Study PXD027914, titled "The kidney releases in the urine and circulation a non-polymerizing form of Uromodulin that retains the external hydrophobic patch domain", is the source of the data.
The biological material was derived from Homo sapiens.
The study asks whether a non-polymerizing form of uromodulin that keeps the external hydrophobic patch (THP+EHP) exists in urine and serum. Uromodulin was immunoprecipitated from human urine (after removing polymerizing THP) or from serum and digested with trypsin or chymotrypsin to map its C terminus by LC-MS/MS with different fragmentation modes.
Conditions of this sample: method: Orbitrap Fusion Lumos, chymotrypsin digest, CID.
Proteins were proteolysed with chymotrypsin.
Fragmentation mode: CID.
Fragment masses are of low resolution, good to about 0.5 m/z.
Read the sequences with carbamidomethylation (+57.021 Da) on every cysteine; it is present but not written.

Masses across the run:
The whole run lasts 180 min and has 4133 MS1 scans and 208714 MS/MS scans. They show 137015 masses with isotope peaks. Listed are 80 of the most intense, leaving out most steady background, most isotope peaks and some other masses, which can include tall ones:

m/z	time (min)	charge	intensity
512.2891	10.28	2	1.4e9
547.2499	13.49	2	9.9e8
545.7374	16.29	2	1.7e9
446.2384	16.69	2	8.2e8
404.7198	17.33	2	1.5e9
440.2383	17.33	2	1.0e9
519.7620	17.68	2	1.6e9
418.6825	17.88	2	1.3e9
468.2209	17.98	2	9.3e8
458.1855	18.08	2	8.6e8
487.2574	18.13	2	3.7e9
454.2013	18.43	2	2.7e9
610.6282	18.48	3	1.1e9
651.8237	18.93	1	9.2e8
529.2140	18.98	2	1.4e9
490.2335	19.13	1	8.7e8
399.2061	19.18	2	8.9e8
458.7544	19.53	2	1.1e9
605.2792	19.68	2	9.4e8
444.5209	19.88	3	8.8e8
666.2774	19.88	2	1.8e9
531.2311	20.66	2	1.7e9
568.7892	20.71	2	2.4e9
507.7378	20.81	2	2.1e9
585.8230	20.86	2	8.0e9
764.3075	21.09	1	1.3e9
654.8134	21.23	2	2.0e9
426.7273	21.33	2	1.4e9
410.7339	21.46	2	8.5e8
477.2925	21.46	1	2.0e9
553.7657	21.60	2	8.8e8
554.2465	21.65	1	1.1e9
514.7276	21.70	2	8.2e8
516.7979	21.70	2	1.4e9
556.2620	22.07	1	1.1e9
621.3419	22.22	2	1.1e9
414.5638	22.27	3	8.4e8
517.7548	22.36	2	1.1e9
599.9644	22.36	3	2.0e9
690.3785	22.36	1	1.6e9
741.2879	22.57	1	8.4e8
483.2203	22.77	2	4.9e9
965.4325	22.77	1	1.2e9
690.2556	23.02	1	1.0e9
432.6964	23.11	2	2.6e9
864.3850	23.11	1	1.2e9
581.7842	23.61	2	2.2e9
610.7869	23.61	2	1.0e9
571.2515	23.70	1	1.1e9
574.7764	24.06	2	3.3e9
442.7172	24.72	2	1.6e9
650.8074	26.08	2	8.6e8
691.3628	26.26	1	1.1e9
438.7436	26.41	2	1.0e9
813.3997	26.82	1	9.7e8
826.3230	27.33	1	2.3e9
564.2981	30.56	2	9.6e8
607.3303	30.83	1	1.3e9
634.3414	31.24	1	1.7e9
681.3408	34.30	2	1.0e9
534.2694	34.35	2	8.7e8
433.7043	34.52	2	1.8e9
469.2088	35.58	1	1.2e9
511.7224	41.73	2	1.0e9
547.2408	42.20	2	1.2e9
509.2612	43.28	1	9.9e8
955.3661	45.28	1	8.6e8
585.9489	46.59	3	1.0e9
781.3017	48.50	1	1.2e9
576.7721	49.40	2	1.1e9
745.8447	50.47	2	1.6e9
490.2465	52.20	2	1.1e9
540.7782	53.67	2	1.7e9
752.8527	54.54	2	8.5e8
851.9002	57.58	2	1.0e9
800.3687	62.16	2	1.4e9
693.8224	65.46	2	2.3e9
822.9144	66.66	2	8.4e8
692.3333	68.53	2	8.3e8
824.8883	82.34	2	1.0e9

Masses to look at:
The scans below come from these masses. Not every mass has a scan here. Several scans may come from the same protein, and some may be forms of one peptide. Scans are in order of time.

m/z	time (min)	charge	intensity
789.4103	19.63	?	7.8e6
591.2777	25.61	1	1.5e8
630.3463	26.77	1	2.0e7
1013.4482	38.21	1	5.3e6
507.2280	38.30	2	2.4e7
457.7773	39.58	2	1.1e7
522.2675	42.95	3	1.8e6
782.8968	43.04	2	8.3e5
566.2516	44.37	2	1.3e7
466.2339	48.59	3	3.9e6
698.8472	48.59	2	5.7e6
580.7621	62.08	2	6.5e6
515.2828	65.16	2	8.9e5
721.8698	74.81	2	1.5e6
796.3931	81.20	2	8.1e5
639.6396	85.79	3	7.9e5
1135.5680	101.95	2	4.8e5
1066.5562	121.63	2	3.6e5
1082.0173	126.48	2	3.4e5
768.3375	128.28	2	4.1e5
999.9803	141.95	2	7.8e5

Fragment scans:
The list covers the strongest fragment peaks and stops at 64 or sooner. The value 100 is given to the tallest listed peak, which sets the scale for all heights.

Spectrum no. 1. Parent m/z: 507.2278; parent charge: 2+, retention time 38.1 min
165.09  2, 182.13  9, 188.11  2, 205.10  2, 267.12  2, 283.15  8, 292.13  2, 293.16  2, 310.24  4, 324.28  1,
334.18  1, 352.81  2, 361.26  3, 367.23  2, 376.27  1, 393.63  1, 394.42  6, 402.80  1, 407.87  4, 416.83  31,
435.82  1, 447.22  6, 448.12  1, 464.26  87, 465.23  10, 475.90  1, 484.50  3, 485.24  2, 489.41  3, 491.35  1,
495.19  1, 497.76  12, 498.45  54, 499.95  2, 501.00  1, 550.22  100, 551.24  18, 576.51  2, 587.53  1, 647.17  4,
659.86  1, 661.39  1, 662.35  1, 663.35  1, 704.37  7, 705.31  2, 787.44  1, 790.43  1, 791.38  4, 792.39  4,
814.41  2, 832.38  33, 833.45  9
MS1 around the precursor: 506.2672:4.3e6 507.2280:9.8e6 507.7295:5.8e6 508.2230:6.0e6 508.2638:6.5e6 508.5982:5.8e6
Plausible peptides: {"HEPWPGQY": "high"}
Peak identities:
* 165.09 = y1-NH3
* 182.13 = y1
* 292.13 = y2-H2O
* 310.24 = y2
* 416.83 = b7(2+)
* 447.22 = y4-NH3
* 448.12 = y4-NH3 13C
* 464.26 = y4
* 465.23 = y4 13C
* 498.45 = precursor-H2O(2+)
* 550.22 = b4
* 551.24 = b4 13C
* 704.37 = b6
* 705.31 = b6 13C
* 814.41 = b7-H2O
* 832.38 = b7
* 833.45 = b7 13C

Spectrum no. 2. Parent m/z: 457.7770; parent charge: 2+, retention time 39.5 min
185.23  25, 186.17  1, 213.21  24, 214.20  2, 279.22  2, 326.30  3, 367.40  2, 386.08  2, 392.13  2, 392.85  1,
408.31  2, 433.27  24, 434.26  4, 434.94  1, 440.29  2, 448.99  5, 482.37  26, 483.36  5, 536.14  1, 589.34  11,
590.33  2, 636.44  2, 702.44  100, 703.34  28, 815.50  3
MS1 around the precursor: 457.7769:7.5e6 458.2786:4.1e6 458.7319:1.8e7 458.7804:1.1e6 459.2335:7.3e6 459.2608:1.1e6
Plausible peptides: {"VILRPGPY": "high"}
Peak identities:
* 185.23 = a2
* 213.21 = b2
* 279.22 = y2
* 326.30 = b3
* 367.40 = b7(2+)
* 433.27 = y4
* 434.26 = y4 13C
* 448.99 = precursor-H2O(2+)
* 482.37 = b4
* 483.36 = b4 13C
* 589.34 = y5
* 590.33 = y5 13C
* 636.44 = b6
* 702.44 = y6
* 703.34 = y6 13C
* 815.50 = y7

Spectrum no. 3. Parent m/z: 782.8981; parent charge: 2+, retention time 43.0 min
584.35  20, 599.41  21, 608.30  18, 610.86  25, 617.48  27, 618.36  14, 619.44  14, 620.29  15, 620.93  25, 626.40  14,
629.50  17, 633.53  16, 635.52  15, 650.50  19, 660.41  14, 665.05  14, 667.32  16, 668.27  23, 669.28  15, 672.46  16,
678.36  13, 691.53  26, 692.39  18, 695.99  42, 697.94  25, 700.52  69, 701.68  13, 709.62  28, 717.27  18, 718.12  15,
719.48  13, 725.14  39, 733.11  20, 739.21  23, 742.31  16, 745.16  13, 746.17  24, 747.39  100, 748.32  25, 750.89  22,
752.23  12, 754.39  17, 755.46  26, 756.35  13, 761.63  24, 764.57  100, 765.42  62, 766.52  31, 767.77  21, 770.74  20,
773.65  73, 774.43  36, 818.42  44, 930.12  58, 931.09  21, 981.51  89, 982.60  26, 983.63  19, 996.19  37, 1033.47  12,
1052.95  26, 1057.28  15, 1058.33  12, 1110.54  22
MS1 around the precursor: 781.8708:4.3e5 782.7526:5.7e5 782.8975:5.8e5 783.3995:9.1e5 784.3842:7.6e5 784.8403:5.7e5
Plausible peptides: {"GLGVQEPHPGERAAF": "high"}
Peak identities:
* 584.35 = b6
* 650.50 = y6
* 700.52 = b14(2+)
* 747.39 = y7
* 748.32 = y7 13C
* 773.65 = precursor-H2O(2+)
* 818.42 = b8
* 981.51 = y9
* 982.60 = y9 13C
* 1110.54 = y10

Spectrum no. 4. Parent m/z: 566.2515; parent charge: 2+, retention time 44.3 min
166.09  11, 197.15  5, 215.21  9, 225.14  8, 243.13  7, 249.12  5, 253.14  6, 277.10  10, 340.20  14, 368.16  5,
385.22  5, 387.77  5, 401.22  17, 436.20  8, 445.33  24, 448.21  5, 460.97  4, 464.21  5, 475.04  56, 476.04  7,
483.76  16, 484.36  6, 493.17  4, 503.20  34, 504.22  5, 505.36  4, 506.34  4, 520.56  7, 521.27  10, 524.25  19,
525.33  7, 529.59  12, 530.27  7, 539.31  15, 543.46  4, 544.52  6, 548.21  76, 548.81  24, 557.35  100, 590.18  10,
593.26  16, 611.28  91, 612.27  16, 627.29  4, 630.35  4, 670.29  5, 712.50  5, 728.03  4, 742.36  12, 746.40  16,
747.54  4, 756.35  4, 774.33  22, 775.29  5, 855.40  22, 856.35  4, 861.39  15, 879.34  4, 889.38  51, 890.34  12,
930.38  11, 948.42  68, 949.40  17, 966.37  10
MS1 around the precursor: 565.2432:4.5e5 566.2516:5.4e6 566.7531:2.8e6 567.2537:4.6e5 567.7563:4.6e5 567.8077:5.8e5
Plausible peptides: {"EIDYSRDSF": "high"}
Peak identities:
* 166.09 = y1
* 215.21 = a2
* 225.14 = b2-H2O
* 243.13 = b2
* 253.14 = y2
* 340.20 = b3-H2O
* 368.16 = y3
* 387.77 = y6(2+)
* 445.33 = y7(2+)
* 483.76 = b8(2+)
* 503.20 = b4-H2O
* 504.22 = b4-H2O 13C
* 506.34 = y4-H2O
* 521.27 = b4
* 524.25 = y4
* 525.33 = y4 13C
* 557.35 = precursor-H2O(2+)
* 590.18 = b5-H2O
* 593.26 = y5-H2O
* 611.28 = y5
* 612.27 = y5 13C
* 746.40 = b6-H2O
* 747.54 = b6-H2O 13C
* 756.35 = y6-H2O
* 774.33 = y6
* 775.29 = y6 13C
* 861.39 = b7-H2O
* 879.34 = b7
* 889.38 = y7
* 890.34 = y7 13C
* 948.42 = b8-H2O
* 966.37 = b8

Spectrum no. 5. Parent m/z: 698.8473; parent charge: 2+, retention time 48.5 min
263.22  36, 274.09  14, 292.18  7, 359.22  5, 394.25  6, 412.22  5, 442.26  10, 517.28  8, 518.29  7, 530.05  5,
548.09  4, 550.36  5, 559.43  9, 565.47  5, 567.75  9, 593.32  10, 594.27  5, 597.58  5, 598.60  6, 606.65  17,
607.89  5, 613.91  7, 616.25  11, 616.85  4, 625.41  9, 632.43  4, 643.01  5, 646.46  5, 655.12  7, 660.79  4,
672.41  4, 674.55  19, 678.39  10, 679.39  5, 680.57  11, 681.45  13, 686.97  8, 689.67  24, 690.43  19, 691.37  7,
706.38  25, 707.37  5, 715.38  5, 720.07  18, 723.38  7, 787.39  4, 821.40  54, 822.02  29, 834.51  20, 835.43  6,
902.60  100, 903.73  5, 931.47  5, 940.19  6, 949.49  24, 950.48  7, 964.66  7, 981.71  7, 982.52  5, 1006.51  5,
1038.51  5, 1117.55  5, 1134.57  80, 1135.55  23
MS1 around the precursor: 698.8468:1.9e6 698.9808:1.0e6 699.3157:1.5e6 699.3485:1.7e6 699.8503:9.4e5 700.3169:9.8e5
Plausible peptides: {"SRDSFLKDGQPF": "high"}
Peak identities:
* 263.22 = y2
* 359.22 = b3
* 593.32 = b5
* 594.27 = b5 13C
* 678.39 = a6
* 706.38 = b6
* 707.37 = b6 13C
* 787.39 = y7-NH3
* 834.51 = b7
* 835.43 = b7 13C
* 931.47 = b8-H2O
* 949.49 = b8
* 950.48 = b8 13C
* 1006.51 = b9
* 1038.51 = y9
* 1117.55 = b10-NH3
* 1134.57 = b10

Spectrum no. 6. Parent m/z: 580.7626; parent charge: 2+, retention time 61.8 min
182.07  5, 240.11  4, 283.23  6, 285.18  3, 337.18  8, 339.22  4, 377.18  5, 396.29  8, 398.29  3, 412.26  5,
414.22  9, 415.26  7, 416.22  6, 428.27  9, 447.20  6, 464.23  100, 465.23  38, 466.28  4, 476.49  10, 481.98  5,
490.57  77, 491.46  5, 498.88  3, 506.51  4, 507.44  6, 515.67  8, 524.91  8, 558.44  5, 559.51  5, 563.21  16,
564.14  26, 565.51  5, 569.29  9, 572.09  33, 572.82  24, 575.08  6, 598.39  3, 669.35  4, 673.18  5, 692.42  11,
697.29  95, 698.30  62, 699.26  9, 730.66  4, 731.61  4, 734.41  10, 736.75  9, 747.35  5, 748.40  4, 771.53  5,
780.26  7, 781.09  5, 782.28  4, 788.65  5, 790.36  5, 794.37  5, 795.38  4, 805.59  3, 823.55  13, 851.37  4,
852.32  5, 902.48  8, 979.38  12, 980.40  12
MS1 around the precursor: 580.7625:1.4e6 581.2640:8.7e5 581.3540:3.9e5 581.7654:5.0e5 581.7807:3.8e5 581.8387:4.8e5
Compared with scan 1, the neutral mass is about 147.07 Da heavier. The peaks in common include that scan's y1 and y4. Shifted by that mass, divided by the ion's charge: scan 1's b4 to 697.29 (b5 here), b6 to 851.37 (b7 here), b7 to 979.38 (b8 here), b7(2+) to 490.57 (b8(2+) here).
Plausible peptides: {"FHEPWPGQY": "high"}
Peak identities:
* 182.07 = y1
* 285.18 = b2
* 396.29 = b3-H2O
* 414.22 = b3
* 447.20 = y4-NH3
* 464.23 = y4
* 465.23 = y4 13C
* 490.57 = b8(2+)
* 572.09 = precursor-H2O(2+)
* 669.35 = a5
* 697.29 = b5
* 747.35 = y6
* 794.37 = b6
* 851.37 = b7
* 979.38 = b8

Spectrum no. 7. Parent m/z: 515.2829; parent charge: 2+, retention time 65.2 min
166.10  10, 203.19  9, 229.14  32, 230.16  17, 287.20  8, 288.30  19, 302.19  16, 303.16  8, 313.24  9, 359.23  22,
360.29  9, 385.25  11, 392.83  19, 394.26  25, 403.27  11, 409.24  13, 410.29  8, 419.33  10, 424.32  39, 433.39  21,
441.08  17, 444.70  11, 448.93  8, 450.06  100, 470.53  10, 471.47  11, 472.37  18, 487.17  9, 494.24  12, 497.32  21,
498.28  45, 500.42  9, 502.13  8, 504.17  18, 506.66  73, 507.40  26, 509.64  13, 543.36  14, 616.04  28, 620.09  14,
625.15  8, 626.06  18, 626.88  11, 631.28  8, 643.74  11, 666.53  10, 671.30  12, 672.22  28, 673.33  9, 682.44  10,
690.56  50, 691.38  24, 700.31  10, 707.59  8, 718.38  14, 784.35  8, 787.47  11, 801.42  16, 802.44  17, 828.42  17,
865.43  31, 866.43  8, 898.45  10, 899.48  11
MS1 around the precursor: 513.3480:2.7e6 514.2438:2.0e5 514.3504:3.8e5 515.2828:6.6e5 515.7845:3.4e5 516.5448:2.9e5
Plausible peptides: {"IDEEALARL": "high"}
Peak identities:
* 229.14 = b2
* 288.30 = y2
* 359.23 = y3
* 450.06 = b8(2+) or y8-H2O(2+)
* 472.37 = y4
* 487.17 = b4
* 506.66 = precursor-H2O(2+)
* 543.36 = y5
* 671.30 = b6
* 801.42 = y7
* 898.45 = b8
* 899.48 = y8-NH3

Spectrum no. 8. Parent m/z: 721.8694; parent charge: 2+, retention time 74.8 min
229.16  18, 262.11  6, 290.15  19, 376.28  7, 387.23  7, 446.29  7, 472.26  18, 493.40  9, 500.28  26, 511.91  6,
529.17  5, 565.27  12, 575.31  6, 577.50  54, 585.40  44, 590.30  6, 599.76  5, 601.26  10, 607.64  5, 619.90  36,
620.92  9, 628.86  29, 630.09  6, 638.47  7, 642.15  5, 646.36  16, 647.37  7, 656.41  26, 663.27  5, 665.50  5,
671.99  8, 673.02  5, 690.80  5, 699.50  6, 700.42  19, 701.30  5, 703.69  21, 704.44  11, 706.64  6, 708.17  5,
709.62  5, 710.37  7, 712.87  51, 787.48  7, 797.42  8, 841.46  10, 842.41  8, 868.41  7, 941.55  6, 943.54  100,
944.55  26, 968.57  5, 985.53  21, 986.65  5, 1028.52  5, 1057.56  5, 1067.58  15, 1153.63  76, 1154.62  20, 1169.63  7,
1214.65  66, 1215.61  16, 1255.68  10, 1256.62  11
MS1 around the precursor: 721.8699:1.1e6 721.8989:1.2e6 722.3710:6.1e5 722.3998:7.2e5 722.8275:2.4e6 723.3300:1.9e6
Plausible peptides: {"CEPLPSLAESRAL": "high"}
Peak identities:
* 262.11 = a2
* 290.15 = b2
* 387.23 = b3
* 446.29 = y4
* 472.26 = a4 or y9(2+)
* 500.28 = b4
* 575.31 = y5
* 577.50 = y11(2+)
* 646.36 = y6
* 647.37 = y6 13C
* 656.41 = b12(2+) or a6
* 712.87 = precursor-H2O(2+)
* 797.42 = b7
* 868.41 = b8
* 943.54 = y9
* 944.55 = y9 13C
* 1153.63 = y11
* 1154.62 = y11 13C

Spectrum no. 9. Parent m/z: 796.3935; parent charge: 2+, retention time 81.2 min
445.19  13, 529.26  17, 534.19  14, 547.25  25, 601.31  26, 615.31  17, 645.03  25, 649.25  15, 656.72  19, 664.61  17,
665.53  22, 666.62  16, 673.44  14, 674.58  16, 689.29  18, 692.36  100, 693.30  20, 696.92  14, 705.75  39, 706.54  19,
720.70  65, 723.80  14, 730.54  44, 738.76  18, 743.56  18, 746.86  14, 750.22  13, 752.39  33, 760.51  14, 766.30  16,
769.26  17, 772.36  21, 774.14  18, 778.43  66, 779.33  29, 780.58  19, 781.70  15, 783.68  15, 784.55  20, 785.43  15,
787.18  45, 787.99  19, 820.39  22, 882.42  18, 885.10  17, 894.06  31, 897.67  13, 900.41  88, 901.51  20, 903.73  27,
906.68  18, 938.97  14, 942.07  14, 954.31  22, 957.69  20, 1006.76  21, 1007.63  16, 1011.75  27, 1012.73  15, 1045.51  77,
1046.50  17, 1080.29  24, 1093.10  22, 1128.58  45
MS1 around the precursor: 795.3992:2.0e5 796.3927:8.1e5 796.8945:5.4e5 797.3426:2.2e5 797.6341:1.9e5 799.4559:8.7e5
Plausible peptides: {"SVVTCPQQPSLGGVY": "low"}
Peak identities:
* 529.26 = b5-H2O
* 547.25 = b5
* 692.36 = y7
* 693.30 = y7 13C
* 772.36 = b7
* 787.18 = precursor-H2O(2+)
* 820.39 = y8
* 882.42 = b8-H2O
* 900.41 = b8
* 901.51 = b8 13C
* 1045.51 = y10
* 1046.50 = y10 13C

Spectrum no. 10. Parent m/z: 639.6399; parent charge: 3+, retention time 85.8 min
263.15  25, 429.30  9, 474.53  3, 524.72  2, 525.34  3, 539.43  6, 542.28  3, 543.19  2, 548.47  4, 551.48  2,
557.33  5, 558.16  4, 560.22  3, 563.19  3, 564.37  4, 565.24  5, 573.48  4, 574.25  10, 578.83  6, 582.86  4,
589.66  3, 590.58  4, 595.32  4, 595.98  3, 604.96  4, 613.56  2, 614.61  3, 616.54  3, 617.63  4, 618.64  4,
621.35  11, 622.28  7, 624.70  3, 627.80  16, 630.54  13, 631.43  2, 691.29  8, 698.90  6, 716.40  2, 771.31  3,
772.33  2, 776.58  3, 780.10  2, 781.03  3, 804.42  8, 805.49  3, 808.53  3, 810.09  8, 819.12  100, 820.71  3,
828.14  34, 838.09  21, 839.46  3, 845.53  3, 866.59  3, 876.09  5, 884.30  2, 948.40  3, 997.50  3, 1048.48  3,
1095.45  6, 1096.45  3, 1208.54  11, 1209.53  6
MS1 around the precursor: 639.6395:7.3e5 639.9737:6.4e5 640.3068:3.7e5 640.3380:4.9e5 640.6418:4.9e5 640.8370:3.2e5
Plausible peptides: {"EIDYSRDSFLKDGQPF": "high"}
Peak identities:
* 263.15 = y2
* 557.33 = b9(2+)
* 563.19 = y5
* 691.29 = y6
* 698.90 = y12(2+)
* 804.42 = y7
* 805.49 = y7 13C
* 819.12 = b14-H2O(2+)
* 828.14 = b14(2+)
* 838.09 = y14(2+)
* 1208.54 = b10-H2O
* 1209.53 = b10-H2O 13C

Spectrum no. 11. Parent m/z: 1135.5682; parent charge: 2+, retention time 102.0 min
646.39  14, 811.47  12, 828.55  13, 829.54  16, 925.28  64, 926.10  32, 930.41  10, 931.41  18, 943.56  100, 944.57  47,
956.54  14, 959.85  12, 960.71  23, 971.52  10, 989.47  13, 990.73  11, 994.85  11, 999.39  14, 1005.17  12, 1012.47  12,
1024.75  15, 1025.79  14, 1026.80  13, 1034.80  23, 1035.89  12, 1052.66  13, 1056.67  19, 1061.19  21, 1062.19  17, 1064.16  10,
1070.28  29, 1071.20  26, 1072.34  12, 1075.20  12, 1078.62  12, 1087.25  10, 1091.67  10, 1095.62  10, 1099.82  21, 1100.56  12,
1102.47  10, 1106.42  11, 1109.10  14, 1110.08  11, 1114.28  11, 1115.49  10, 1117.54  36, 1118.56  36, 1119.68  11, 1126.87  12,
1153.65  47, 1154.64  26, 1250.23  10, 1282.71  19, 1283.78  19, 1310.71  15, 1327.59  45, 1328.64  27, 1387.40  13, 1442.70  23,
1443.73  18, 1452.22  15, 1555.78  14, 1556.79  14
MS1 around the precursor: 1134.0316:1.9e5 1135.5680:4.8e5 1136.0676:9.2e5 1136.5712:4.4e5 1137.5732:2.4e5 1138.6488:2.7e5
Compared with scan 8, this peptide measures about 827.40 Da heavier. Shared peaks include that scan's y6, y9 and y11. Moved by the same mass: scan 8's b2 to 1117.54 (b9 here), b4 to 1327.59 (b11 here).
Plausible peptides: {"CLQQGQLCEPLPSLAESRAL": "high"}
Peak identities:
* 646.39 = y6
* 811.47 = b7-NH3
* 828.55 = b7 or y8-H2O
* 943.56 = y9
* 944.57 = y9 13C
* 1056.67 = y10
* 1117.54 = b9
* 1126.87 = precursor-H2O(2+)
* 1153.65 = y11
* 1154.64 = y11 13C
* 1282.71 = y12
* 1283.78 = y12 13C
* 1327.59 = b11
* 1328.64 = b11 13C
* 1442.70 = y13
* 1443.73 = y13 13C
* 1555.78 = y14
* 1556.79 = y14 13C

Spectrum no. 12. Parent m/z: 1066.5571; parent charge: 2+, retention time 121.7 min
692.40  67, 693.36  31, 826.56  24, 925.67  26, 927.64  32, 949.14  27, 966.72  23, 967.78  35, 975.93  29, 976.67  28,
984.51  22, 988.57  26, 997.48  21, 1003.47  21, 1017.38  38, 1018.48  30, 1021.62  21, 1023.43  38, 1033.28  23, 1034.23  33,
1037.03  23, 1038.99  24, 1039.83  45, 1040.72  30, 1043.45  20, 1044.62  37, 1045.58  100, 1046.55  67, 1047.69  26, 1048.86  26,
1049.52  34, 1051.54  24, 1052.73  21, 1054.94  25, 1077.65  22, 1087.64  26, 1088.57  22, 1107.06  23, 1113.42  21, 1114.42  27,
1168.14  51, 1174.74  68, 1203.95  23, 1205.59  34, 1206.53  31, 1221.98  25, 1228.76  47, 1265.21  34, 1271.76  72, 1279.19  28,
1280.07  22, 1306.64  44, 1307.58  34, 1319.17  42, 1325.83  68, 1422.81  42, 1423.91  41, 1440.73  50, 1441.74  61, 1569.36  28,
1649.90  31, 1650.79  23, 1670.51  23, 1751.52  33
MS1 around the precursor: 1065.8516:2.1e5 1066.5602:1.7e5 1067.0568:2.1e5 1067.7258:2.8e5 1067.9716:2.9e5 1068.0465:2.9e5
Plausible peptides: {"VIGIGTSVVTCPQQPSLGGVY": "low"}
Peak identities:
* 692.40 = y7
* 693.36 = y7 13C
* 826.56 = b9
* 927.64 = b10
* 1045.58 = y10
* 1046.55 = y10 13C
* 1087.64 = b11
* 1088.57 = b11 13C
* 1205.59 = y11
* 1206.53 = y11 13C
* 1306.64 = y12
* 1307.58 = y12 13C
* 1422.81 = b14-H2O
* 1423.91 = b14-H2O 13C
* 1440.73 = b14

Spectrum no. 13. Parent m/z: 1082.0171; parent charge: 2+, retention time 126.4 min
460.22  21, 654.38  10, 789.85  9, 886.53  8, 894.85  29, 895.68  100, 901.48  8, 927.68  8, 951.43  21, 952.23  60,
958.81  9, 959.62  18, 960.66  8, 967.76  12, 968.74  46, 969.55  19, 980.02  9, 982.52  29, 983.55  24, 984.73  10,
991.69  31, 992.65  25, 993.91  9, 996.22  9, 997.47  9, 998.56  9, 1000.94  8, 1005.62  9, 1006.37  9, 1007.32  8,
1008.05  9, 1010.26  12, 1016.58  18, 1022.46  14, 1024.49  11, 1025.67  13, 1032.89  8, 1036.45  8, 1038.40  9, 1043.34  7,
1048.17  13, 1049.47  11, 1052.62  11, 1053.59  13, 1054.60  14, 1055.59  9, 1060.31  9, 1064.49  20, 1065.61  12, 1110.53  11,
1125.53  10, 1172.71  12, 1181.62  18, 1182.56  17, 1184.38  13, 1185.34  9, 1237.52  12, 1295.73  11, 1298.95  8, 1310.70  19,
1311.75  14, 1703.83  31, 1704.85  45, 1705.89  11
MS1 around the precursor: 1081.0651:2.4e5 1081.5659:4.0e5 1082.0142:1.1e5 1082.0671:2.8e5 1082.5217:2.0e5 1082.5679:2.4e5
Plausible peptides: {"SGSEVPPDPMLAPAAGEGPGVDL": "low", "SEGWSRNHRAGGPERPSWP": "very low"}
Peak identities for the leading candidate:
* 460.22 = b5
* 654.38 = b7
* 982.52 = y11
* 997.47 = b10
* 1036.45 = y12-NH3
* 1053.59 = y12
* 1110.53 = b11
* 1181.62 = b12
* 1182.56 = b12 13C
* 1703.83 = y18

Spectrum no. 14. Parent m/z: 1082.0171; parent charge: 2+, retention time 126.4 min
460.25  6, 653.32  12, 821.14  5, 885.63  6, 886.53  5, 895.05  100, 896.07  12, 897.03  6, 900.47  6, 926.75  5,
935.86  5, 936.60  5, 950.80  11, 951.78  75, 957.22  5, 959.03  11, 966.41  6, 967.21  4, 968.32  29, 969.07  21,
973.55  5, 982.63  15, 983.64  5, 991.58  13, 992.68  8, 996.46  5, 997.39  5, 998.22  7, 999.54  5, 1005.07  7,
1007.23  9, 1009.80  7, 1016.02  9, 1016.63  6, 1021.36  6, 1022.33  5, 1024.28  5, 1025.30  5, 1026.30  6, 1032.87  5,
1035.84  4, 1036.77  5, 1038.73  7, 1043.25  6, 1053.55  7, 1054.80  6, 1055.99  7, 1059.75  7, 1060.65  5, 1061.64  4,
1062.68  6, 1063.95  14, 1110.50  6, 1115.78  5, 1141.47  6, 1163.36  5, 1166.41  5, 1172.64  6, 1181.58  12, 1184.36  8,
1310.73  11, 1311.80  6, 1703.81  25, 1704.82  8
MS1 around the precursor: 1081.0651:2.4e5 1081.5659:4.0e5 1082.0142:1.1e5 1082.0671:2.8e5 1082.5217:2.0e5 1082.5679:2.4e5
Plausible peptides: {"SGSEVPPDPMLAPAAGEGPGVDL": "low"}
Peak identities:
* 460.25 = b5
* 885.63 = y10
* 982.63 = y11
* 983.64 = y11 13C
* 1053.55 = y12
* 1110.50 = b11
* 1181.58 = b12
* 1703.81 = y18
* 1704.82 = y18 13C

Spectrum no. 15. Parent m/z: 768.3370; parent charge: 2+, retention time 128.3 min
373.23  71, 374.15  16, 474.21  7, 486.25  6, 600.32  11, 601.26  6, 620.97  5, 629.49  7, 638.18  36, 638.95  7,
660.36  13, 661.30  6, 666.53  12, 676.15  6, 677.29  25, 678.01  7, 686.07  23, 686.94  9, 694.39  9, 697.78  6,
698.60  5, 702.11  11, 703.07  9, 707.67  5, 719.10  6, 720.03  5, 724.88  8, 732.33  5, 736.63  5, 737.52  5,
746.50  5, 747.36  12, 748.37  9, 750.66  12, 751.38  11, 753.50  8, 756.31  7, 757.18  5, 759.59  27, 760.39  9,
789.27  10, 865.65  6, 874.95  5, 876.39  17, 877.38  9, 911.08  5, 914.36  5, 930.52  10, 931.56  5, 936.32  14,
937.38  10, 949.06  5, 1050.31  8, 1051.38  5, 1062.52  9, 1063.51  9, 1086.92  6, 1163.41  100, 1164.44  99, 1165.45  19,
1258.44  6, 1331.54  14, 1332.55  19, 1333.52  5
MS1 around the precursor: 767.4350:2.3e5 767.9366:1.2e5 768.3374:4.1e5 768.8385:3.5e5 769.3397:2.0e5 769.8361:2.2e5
Plausible peptides: {"ICAEWEM(ox)GGLPAW": "high"}
Peak identities:
* 373.23 = y3
* 374.15 = y3 13C
* 474.21 = b4
* 486.25 = y4
* 600.32 = y6
* 601.26 = y6 13C
* 660.36 = b5
* 661.30 = b5 13C
* 747.36 = y7
* 759.59 = precursor-H2O(2+)
* 789.27 = b6
* 876.39 = y8
* 877.38 = y8 13C
* 936.32 = b7
* 937.38 = b7 13C
* 1050.31 = b9
* 1051.38 = b9 13C
* 1062.52 = y9
* 1163.41 = b10
* 1331.54 = b12

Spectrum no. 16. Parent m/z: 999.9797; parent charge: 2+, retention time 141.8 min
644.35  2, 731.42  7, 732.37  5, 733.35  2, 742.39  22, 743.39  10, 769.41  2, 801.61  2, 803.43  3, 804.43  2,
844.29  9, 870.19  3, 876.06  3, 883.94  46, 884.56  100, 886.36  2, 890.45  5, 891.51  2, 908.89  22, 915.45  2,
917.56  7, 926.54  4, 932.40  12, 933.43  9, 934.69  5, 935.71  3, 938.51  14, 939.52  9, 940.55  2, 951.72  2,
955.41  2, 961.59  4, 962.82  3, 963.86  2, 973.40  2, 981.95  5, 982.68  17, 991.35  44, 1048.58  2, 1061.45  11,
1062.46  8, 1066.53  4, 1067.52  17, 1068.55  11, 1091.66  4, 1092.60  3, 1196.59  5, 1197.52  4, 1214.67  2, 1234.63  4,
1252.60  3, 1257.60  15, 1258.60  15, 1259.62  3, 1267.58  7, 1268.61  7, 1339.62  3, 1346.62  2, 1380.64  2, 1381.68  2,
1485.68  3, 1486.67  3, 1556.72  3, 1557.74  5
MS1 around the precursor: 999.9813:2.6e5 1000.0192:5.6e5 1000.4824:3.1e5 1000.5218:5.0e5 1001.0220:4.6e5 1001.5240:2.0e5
Plausible peptides: {"MDMLQLAEEPVPQAGQEL": "fairly high"}
Peak identities:
* 732.37 = b6
* 733.35 = b6 13C
* 742.39 = y7
* 743.39 = y7 13C
* 803.43 = b7
* 915.45 = b8-NH3
* 932.40 = b8
* 933.43 = b8 13C
* 938.51 = y9
* 939.52 = y9 13C
* 991.35 = precursor-H2O(2+)
* 1061.45 = b9
* 1062.46 = b9 13C
* 1067.52 = y10
* 1068.55 = y10 13C
* 1196.59 = y11
* 1197.52 = y11 13C
* 1257.60 = b11
* 1258.60 = b11 13C
* 1267.58 = y12
* 1380.64 = y13
* 1381.68 = y13 13C

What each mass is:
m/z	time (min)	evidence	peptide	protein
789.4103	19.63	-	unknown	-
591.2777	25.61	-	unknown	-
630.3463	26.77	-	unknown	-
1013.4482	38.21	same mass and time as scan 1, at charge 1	HEPWPGQY	GLB1
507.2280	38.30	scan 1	HEPWPGQY	GLB1
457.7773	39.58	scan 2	VILRPGPY	GLB1 (or a close relative)
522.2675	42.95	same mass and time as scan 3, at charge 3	GLGVQEPHPGERAAF	NAPRT
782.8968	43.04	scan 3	GLGVQEPHPGERAAF	NAPRT
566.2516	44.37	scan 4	EIDYSRDSF	GLB1
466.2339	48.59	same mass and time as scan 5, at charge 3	SRDSFLKDGQPF	GLB1
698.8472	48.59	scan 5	SRDSFLKDGQPF	GLB1
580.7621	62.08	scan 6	FHEPWPGQY	GLB1
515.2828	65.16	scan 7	IDEEALARL	NAPRT
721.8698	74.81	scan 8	CEPLPSLAESRAL	NAPRT
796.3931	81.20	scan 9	SVVTCPQQPSLGGVY (uncertain)	NAPRT, if the peptide is right
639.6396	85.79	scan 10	EIDYSRDSFLKDGQPF	GLB1
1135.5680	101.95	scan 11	CLQQGQLCEPLPSLAESRAL	NAPRT
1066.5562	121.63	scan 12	VIGIGTSVVTCPQQPSLGGVY (uncertain)	NAPRT, if the peptide is right
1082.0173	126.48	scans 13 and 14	SGSEVPPDPMLAPAAGEGPGVDL (uncertain)	NAPRT, if the peptide is right
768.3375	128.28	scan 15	ICAEWEM(ox)GGLPAW	GLB1
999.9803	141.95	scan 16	MDMLQLAEEPVPQAGQEL	NAPRT

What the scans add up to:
- Scans 1, 2, 4, 5, 6, 10 and 15: 7 peptides of Beta-galactosidase (GLB1, P16278). These scans cover residues 33-48, 88-96 and 118-138 of its 677 residues. 1 of the peptides could also come from a close relative.
- Scans 3, 7, 8, 11 and 16: 5 peptides of Nicotinate phosphoribosyltransferase (NAPRT, Q6XQN6). These scans cover residues 258-272, 358-366, 435-452 and 477-496 of its 538 residues. Scans 9, 12, 13 and 14 may belong here too.